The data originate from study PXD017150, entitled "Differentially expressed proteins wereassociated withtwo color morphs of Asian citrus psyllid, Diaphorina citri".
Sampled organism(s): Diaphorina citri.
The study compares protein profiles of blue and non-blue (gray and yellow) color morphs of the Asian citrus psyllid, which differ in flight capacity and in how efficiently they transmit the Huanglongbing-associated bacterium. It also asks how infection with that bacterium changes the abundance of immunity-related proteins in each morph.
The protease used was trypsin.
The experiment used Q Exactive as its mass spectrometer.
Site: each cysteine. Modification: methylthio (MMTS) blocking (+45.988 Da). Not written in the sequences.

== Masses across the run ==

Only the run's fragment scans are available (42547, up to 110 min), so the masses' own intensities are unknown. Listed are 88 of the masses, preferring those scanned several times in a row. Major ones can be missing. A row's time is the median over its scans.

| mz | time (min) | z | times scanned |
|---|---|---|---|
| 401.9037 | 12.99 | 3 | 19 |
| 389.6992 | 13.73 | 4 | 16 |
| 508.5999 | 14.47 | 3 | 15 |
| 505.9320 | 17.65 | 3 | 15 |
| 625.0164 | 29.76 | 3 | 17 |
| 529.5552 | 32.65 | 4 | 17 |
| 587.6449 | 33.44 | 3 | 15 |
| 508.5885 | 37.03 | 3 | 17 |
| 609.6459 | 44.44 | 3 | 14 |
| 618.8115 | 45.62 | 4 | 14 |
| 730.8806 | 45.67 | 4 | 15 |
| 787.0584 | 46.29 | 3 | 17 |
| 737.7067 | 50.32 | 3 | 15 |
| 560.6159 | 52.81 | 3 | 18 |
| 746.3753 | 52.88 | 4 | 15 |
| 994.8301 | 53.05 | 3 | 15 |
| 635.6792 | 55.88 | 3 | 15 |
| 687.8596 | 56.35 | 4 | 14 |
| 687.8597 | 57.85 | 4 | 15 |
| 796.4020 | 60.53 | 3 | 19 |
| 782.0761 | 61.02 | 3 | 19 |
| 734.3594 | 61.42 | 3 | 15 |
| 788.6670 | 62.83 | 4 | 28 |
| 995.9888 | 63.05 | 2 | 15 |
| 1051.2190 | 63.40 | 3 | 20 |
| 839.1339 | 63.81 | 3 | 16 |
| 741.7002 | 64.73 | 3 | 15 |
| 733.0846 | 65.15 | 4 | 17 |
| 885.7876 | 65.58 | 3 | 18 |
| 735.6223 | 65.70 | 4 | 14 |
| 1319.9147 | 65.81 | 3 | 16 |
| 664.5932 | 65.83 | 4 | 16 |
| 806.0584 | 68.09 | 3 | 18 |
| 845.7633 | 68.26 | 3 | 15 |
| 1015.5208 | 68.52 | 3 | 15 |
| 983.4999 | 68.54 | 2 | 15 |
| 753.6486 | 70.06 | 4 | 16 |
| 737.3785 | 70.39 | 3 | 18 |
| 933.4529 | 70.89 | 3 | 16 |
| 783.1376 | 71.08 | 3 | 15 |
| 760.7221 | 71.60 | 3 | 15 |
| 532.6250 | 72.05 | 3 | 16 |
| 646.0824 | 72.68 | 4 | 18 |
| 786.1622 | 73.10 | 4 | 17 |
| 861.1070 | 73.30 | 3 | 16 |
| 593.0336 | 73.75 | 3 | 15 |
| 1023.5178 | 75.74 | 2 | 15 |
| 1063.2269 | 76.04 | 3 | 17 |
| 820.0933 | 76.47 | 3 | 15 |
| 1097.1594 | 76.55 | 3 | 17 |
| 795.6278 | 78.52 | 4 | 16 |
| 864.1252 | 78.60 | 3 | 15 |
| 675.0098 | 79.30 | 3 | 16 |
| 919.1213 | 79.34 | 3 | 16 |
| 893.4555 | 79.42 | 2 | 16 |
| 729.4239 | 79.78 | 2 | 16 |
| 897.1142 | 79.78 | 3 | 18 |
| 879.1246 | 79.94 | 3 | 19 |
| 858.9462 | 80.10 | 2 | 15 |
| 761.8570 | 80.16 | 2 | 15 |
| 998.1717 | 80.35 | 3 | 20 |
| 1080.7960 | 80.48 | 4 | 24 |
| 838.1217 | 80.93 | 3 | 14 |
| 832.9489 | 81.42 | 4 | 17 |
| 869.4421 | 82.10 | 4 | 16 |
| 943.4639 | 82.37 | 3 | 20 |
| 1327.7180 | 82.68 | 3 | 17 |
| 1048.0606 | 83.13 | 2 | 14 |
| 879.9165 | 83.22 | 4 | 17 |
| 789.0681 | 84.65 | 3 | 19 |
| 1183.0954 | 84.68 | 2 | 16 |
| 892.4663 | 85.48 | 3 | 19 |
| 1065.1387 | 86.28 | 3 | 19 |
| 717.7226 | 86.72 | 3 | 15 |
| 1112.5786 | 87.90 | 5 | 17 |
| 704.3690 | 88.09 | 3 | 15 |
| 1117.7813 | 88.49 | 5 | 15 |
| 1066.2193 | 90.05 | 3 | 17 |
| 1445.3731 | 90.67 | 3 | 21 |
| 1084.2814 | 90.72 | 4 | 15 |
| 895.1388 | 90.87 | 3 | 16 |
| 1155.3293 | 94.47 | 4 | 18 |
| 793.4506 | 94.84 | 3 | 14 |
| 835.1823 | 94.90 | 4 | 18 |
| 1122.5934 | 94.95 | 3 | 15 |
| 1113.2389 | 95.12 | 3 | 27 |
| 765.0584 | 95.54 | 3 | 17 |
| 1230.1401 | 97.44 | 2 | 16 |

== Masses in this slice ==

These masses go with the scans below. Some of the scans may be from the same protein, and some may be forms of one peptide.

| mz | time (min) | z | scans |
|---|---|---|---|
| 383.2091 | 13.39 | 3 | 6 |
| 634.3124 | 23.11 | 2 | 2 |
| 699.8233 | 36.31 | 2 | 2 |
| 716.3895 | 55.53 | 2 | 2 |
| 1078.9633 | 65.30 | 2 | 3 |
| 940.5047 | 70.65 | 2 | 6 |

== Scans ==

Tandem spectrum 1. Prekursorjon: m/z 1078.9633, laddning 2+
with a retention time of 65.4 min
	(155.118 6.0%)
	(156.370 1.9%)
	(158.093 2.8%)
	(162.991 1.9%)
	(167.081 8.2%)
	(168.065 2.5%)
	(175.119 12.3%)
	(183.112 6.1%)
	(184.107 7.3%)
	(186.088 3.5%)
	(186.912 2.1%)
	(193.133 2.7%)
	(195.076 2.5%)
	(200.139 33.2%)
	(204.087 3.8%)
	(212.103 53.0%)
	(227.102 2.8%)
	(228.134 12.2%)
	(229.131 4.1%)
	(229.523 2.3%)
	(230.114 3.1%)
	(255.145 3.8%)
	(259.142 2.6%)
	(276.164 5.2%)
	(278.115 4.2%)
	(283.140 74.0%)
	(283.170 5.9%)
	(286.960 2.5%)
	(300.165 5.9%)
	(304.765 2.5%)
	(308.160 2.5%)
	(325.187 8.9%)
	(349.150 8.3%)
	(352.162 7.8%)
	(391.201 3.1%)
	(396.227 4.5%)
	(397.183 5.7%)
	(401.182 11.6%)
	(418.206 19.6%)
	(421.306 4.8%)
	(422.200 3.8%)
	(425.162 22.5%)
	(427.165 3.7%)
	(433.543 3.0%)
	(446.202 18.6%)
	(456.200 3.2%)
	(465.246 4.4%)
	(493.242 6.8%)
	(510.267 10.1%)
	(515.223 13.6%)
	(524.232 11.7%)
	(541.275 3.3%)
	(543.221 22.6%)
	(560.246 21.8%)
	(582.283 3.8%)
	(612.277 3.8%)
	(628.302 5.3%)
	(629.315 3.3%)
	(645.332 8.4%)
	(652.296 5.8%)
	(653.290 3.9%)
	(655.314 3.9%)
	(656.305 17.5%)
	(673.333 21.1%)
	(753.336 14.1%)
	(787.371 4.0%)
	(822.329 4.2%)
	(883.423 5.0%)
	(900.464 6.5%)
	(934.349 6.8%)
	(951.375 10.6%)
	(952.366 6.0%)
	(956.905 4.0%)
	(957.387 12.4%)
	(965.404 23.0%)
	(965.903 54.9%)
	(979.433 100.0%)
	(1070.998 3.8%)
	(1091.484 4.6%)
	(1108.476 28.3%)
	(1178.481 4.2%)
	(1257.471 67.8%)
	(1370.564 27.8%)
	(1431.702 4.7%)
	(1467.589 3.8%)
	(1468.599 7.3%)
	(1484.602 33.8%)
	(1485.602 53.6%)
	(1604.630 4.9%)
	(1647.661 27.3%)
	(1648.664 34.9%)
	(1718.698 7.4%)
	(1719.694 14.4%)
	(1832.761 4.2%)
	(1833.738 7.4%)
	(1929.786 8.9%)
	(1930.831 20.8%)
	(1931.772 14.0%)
Ions assigned: 158.093 y1-NH3, 175.119 y1, 184.107 internal PN-CO, 186.088 internal NA, 200.139 a2, 212.103 internal PN, 227.102 internal EP, 228.134 b2, 230.114 internal TQ, 259.142 y2-NH3, 276.164 y2, 278.115 internal YN, 283.140 internal PNA, 308.160 b3-NH3, 325.187 b3, 349.150 internal NAY, 396.227 internal LPNA, 422.200 b4-NH3, 425.162 y3, 446.202 internal PNAY, 493.242 b5-NH3, 510.267 b5, 524.232 y4, 560.246 internal PNAYN, 645.332 a6, 652.296 y5, 655.314 b6-H2O, 656.305 b6-NH3, 673.333 b6, 753.336 y6, 787.371 b7, 883.423 b8-NH3, 900.464 b8, 965.404 y16^2, 979.433 y8, 1108.476 y9, 1257.471 y10, 1370.564 y11, 1467.589 y12-NH3, 1484.602 y12, 1485.602 y12 iso1, 1647.661 y13, 1648.664 y13 iso1, 1718.698 y14, 1719.694 y14 iso1, 1832.761 y15, 1929.786 y16
Best candidate: NLPNAYNLCEPETQVCTR
Match confidence: 99%

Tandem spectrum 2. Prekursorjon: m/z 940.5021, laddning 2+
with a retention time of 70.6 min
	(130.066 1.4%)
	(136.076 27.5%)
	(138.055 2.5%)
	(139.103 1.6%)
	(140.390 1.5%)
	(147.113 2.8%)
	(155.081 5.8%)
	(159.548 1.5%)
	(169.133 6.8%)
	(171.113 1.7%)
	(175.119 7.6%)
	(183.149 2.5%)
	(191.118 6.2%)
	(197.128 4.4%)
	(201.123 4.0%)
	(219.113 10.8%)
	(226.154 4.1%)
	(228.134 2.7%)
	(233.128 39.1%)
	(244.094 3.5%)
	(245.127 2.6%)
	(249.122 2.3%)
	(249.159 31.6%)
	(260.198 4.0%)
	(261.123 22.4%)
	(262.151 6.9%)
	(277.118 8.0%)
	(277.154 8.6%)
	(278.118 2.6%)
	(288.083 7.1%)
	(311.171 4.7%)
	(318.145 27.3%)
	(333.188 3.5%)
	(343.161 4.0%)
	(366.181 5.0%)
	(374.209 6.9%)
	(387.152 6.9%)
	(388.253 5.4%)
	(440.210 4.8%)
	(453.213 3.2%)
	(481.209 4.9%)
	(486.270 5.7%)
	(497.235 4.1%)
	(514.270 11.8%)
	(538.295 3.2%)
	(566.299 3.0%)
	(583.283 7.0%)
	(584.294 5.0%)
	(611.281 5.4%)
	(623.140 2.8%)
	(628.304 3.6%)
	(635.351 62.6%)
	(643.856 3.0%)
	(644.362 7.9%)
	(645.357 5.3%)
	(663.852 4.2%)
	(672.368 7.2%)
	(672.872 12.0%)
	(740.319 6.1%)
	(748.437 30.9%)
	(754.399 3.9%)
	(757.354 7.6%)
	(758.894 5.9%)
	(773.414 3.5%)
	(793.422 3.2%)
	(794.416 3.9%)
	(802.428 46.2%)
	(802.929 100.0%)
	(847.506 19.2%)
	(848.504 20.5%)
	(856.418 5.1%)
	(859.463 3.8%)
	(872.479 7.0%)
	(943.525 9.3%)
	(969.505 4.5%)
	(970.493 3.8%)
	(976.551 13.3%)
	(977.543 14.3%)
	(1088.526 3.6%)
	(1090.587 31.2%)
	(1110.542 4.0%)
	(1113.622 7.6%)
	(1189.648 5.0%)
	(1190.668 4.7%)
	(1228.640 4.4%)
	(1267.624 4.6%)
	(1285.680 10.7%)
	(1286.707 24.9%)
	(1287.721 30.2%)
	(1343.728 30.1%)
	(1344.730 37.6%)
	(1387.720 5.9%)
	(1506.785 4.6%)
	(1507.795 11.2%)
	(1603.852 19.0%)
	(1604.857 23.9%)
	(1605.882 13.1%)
Ions assigned: no ion series assigned
Best candidate: not identified

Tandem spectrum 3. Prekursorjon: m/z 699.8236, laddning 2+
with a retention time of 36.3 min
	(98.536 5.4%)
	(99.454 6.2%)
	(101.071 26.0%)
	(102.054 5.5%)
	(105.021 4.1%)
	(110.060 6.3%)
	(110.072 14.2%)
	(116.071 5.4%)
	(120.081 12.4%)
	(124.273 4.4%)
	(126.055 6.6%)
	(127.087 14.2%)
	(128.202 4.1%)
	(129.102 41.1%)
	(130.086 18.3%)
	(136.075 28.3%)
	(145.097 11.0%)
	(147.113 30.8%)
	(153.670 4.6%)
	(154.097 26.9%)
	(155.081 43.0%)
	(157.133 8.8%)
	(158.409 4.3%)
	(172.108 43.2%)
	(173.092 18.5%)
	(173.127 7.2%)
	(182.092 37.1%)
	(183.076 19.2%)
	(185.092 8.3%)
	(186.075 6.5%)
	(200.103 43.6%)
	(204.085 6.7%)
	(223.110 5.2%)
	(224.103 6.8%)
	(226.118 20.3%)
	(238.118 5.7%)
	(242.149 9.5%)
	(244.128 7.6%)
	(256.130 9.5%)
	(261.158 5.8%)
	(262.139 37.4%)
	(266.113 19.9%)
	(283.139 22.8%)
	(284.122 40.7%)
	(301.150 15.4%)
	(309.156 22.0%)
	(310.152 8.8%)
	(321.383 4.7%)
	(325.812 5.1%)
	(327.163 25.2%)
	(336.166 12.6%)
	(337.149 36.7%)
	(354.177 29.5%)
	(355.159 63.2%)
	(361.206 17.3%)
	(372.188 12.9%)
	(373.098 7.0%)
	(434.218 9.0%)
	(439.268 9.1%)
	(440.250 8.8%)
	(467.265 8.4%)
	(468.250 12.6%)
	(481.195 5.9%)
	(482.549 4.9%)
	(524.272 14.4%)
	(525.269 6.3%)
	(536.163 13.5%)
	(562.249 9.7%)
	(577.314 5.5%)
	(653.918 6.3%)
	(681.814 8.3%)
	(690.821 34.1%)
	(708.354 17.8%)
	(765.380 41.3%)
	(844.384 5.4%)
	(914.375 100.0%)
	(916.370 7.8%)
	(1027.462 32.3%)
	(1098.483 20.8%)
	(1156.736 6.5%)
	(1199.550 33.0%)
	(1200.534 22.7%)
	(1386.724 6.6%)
Ions assigned: 101.071 a1, 127.087 internal GP-CO, 129.102 y1-H2O, 130.086 y1-NH3, 136.075 immonium Y, 145.097 internal AT-CO, 147.113 y1, 155.081 internal GP, 172.108 a2, 173.092 internal AT, 182.092 b2-H2O, 183.076 b2-NH3, 185.092 internal PS, 200.103 b2, 244.128 y2-H2O, 262.139 y2, 283.139 b3-H2O, 284.122 b3-NH3, 301.150 b3, 354.177 b4-H2O, 355.159 b4-NH3, 361.206 y3, 372.188 b4, 467.265 b5-H2O, 468.250 b5-NH3, 524.272 y4, 562.249 internal PSYVD, 690.821 prec-H2O^2, 708.354 y6, 765.380 y7, 914.375 y8, 1027.462 y9, 1098.483 y10, 1199.550 y11
Best candidate: QATAICGPSYVDK
Match confidence: 99%

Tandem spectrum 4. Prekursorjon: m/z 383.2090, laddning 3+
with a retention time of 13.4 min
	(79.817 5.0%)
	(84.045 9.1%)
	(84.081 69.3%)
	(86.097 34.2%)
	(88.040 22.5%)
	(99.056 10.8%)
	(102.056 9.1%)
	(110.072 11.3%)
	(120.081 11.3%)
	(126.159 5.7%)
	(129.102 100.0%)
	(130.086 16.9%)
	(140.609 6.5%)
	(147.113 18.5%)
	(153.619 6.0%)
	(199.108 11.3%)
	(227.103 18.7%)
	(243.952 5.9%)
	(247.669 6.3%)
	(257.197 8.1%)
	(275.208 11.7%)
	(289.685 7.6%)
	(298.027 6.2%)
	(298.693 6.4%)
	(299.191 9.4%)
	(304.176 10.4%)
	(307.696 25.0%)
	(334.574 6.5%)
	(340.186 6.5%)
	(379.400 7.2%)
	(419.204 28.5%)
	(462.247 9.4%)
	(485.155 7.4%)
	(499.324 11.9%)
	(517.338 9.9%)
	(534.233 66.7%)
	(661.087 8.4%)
Ions assigned: 84.045 immonium E-H2O, 84.081 immonium K-NH3, 86.097 immonium L/I, 88.040 immonium D, 102.056 immonium E, 120.081 immonium F, 129.102 y1-H2O, 130.086 y1-NH3, 147.113 y1, 199.108 internal PE-CO, 227.103 internal PE, 257.197 y2-H2O, 275.208 y2, 298.693 y5-H2O^2, 304.176 b2, 307.696 y5^2, 340.186 internal PEI, 419.204 b3, 499.324 y4-H2O, 517.338 y4, 534.233 b4
Best candidate: RFDDPEIKK
Match confidence: 99%

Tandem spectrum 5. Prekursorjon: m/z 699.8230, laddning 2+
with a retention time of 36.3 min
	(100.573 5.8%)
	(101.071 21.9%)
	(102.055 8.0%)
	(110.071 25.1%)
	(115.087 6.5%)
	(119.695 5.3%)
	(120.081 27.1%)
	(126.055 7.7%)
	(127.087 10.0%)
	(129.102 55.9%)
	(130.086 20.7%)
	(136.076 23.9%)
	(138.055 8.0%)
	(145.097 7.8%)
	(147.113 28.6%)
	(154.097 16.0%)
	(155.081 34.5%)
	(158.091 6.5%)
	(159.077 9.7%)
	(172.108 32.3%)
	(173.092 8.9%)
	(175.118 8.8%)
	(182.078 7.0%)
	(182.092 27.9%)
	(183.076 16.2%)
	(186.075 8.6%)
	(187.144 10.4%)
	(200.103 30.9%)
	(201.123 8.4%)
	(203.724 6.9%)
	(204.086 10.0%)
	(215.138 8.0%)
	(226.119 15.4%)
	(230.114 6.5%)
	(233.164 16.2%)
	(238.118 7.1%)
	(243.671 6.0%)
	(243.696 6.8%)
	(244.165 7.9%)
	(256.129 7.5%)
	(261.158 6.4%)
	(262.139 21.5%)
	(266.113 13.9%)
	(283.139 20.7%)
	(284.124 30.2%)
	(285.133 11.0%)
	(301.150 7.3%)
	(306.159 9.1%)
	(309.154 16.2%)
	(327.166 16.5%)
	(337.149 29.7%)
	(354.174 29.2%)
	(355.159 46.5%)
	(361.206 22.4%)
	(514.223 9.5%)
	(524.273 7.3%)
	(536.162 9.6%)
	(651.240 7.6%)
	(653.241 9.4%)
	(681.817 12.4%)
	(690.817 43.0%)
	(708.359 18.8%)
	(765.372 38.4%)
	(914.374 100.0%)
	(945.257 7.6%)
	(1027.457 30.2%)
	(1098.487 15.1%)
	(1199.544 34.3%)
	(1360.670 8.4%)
Same precursor as scan 3 and at about the same time. Shared peaks include that scan's y3, y4, y6, y7, y8, y9, y10 and y11.
Ions assigned: 101.071 a1, 127.087 internal GP-CO, 129.102 y1-H2O, 130.086 y1-NH3, 136.076 immonium Y, 145.097 internal AT-CO, 147.113 y1, 155.081 internal GP, 172.108 a2, 173.092 internal AT, 182.092 b2-H2O, 183.076 b2-NH3, 200.103 b2, 262.139 y2, 283.139 b3-H2O, 284.124 b3-NH3, 301.150 b3, 354.174 b4-H2O, 355.159 b4-NH3, 361.206 y3, 524.273 y4, 690.817 prec-H2O^2, 708.359 y6, 765.372 y7, 914.374 y8, 1027.457 y9, 1098.487 y10, 1199.544 y11
Best candidate: QATAICGPSYVDK
Match confidence: 99%

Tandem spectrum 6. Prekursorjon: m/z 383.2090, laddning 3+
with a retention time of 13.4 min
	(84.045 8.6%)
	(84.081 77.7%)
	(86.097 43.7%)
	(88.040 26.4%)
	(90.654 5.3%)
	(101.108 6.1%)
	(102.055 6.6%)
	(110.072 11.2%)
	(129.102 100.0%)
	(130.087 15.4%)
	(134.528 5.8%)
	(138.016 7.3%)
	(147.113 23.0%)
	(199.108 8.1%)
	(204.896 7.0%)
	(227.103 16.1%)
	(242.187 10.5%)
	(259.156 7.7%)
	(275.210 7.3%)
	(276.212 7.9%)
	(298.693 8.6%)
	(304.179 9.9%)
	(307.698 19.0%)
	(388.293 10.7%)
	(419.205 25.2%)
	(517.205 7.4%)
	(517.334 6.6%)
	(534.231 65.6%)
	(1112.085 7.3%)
The same precursor as scan 4 and at about the same time. Recurring here: scan 4's b2, b3, b4, y1, y2, y4 and y5^2.
Ions assigned: 84.045 immonium E-H2O, 84.081 immonium K-NH3, 86.097 immonium L/I, 88.040 immonium D, 101.108 immonium K, 102.055 immonium E, 129.102 y1-H2O, 130.087 y1-NH3, 147.113 y1, 199.108 internal PE-CO, 227.103 internal PE, 242.187 internal IK, 275.210 y2, 298.693 y5-H2O^2, 304.179 b2, 307.698 y5^2, 388.293 y3, 419.205 b3, 517.205 b4-NH3, 517.334 y4, 534.231 b4
Best candidate: RFDDPEIKK
Match confidence: 99%

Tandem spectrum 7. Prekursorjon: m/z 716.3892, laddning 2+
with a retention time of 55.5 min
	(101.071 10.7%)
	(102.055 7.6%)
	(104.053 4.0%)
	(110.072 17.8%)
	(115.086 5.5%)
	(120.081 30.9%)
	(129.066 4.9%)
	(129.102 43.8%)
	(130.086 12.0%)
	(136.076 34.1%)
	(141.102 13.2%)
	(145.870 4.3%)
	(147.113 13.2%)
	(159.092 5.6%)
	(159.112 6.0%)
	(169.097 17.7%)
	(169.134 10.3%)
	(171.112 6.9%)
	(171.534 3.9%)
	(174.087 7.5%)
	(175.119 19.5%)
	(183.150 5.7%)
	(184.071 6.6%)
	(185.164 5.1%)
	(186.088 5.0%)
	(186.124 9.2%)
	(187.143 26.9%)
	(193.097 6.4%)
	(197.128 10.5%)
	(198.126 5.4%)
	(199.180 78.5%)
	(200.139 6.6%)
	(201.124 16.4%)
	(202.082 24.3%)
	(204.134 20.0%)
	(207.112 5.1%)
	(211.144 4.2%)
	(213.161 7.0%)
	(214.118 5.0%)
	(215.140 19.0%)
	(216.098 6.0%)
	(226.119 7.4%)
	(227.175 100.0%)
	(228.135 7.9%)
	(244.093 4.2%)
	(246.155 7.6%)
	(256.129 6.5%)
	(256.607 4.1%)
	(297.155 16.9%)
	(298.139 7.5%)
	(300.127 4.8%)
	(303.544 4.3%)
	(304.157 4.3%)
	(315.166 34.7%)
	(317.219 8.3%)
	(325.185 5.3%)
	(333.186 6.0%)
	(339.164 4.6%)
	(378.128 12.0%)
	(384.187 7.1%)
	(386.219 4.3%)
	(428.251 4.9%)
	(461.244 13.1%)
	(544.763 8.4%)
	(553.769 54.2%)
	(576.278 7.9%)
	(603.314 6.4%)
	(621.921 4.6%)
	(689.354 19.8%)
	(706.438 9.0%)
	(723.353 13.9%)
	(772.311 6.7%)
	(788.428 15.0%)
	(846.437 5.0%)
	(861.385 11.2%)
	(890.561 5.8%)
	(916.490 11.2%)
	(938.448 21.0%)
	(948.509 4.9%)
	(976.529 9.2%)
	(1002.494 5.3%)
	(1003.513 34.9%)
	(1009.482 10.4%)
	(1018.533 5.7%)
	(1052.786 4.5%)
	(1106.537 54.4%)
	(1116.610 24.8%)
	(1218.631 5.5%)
Ions assigned: 101.071 immonium Q, 129.102 y1-H2O, 130.086 y1-NH3, 147.113 y1, 186.124 y2-H2O, 199.180 a2, 204.134 y2, 227.175 b2, 256.129 internal PAS, 317.219 y3, 384.187 internal PASQ, 544.763 y11-H2O^2, 553.769 y11^2, 723.353 y7, 938.448 y9, 1009.482 y10, 1106.537 y11
Best candidate: LIVPASQCGSIIGK
Match confidence: 99%

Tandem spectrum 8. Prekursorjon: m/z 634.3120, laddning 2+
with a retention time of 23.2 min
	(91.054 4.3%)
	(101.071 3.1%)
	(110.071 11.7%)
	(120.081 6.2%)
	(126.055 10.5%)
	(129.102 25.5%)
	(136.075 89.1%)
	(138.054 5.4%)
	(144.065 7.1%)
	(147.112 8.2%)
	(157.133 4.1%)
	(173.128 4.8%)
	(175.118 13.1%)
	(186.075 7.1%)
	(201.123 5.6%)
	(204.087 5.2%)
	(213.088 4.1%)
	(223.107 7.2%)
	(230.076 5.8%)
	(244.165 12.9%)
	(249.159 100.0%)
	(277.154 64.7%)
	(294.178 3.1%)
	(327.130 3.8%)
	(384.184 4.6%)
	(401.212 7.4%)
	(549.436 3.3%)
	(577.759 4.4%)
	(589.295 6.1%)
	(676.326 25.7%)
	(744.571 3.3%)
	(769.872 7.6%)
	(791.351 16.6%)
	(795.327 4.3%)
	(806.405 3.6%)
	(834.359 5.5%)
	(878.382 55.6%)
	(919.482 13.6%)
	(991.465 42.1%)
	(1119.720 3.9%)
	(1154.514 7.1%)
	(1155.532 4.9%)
Ions assigned: 136.075 immonium Y, 173.128 internal IS-CO, 175.118 y1, 201.123 internal IS, 249.159 a2, 277.154 b2, 384.184 y3-NH3, 401.212 y3, 577.759 y10^2, 589.295 y5, 676.326 y6, 791.351 y7, 878.382 y8, 991.465 y9, 1154.514 y10
Best candidate: IYISDSSTPER
Match confidence: 99%

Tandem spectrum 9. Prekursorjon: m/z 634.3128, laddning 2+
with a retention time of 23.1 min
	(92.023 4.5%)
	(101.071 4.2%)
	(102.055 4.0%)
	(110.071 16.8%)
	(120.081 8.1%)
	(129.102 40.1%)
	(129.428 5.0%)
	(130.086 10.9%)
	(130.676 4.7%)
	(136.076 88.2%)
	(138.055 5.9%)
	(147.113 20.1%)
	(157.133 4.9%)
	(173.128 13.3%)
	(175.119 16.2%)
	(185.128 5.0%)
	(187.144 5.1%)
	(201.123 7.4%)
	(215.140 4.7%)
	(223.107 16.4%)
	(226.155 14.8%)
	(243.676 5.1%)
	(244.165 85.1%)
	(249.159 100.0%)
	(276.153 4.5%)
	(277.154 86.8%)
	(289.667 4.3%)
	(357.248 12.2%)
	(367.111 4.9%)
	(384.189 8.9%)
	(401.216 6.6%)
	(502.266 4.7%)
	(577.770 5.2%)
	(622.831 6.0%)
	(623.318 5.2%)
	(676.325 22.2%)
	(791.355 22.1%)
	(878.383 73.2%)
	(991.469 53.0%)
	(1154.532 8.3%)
Same precursor as scan 8 and at about the same time. Recurring here: scan 8's y1, y3, y6, y7, y8, y9, y10 and y10^2.
Ions assigned: 102.055 immonium E, 136.076 immonium Y, 173.128 internal IS-CO, 175.119 y1, 201.123 internal IS, 249.159 a2, 277.154 b2, 384.189 y3-NH3, 401.216 y3, 502.266 y4, 577.770 y10^2, 676.325 y6, 791.355 y7, 878.383 y8, 991.469 y9, 1154.532 y10
Best candidate: IYISDSSTPER
Match confidence: 99%

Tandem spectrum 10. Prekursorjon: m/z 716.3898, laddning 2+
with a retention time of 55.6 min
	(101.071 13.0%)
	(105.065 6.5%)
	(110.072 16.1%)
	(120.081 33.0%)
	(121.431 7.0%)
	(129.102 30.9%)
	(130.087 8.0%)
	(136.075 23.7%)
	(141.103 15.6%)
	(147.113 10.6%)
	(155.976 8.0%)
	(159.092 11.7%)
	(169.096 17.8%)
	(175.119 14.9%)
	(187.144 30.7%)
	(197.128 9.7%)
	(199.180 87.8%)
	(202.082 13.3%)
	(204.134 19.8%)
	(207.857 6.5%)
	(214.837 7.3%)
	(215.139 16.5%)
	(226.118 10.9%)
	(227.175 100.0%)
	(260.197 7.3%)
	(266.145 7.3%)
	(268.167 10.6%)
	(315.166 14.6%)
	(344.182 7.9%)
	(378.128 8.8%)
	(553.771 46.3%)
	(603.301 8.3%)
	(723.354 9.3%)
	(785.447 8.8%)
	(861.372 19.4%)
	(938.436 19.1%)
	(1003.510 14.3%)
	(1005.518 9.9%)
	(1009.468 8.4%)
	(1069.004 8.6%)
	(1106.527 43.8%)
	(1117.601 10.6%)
The same precursor as scan 7 and at about the same time. Shared peaks include that scan's b2, y1, y2, y7, y9, y10, y11 and y11^2.
Ions assigned: 101.071 immonium Q, 129.102 y1-H2O, 130.087 y1-NH3, 141.103 internal PA-CO, 147.113 y1, 169.096 internal PA, 197.128 internal VP, 199.180 a2, 204.134 y2, 227.175 b2, 268.167 internal VPA, 553.771 y11^2, 603.301 y12^2, 723.354 y7, 938.436 y9, 1009.468 y10, 1106.527 y11
Best candidate: LIVPASQCGSIIGK
Match confidence: 99%

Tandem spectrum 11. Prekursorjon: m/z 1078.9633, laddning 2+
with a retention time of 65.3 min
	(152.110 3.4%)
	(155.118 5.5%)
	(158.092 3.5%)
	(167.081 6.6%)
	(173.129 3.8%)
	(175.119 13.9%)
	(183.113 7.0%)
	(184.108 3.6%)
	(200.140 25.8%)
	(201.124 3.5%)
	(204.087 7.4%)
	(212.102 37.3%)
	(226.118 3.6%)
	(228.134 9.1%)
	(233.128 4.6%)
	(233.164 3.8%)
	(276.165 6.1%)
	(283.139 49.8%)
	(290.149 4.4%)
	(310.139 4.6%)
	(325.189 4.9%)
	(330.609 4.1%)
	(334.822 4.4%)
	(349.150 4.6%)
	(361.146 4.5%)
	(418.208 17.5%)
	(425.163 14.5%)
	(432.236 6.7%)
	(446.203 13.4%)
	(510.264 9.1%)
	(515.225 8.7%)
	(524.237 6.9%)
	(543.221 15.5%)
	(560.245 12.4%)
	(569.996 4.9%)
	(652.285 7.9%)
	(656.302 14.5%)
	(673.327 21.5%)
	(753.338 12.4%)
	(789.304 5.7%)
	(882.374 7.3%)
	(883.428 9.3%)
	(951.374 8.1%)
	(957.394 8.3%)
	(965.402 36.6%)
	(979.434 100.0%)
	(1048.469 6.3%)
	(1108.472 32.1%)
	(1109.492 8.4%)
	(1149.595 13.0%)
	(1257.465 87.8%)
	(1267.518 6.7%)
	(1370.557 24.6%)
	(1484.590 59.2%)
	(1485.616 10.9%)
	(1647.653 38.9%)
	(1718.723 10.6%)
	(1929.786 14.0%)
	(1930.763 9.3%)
The same precursor as scan 1 and at about the same time. The peaks in common include that scan's y9, y10, y11, y12, y13, y14, y16 and y16^2.
Ions assigned: 158.092 y1-NH3, 175.119 y1, 184.108 internal PN-CO, 200.140 a2, 212.102 internal PN, 228.134 b2, 276.165 y2, 283.139 internal PNA, 325.189 b3, 349.150 internal NAY, 425.163 y3, 446.203 internal PNAY, 510.264 b5, 524.237 y4, 560.245 internal PNAYN, 652.285 y5, 656.302 b6-NH3, 673.327 b6, 753.338 y6, 882.374 y7, 883.428 b8-NH3, 965.402 y16^2, 979.434 y8, 1108.472 y9, 1257.465 y10, 1370.557 y11, 1484.590 y12, 1647.653 y13, 1718.723 y14, 1929.786 y16
Best candidate: NLPNAYNLCEPETQVCTR
Match confidence: 99%

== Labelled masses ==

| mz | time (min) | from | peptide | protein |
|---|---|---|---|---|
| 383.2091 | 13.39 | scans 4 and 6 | RFDDPEIKK | Heat shock 70 kDa protein cognate 5 isoform X1 (A0A1S4EGT6) |
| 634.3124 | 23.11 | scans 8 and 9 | IYISDSSTPER | Far upstream element-binding protein 2-like (A0A3Q0J523) |
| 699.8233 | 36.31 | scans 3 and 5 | QATAICGPSYVDK | Uncharacterized protein LOC103508449 (A0A1S3CZS7) |
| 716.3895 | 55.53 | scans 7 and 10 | LIVPASQCGSIIGK | Far upstream element-binding protein 2-like (A0A3Q0J523) |
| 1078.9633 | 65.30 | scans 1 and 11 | NLPNAYNLCEPETQVCTR | Uncharacterized protein LOC103508449 (A0A1S3CZS7) |
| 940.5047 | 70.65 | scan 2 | unlabelled | - |

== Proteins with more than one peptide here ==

- Scans 1, 3, 5 and 11: 2 peptides of Uncharacterized protein LOC103508449 (LOC103508449, A0A1S3CZS7). These scans cover residues 42-59 and 64-76 of its 134 residues.
- Scans 7, 8, 9 and 10: 2 peptides of Far upstream element-binding protein 2-like (LOC103512899, A0A3Q0J523). These scans cover residues 47-57 and 103-116 of its 898 residues.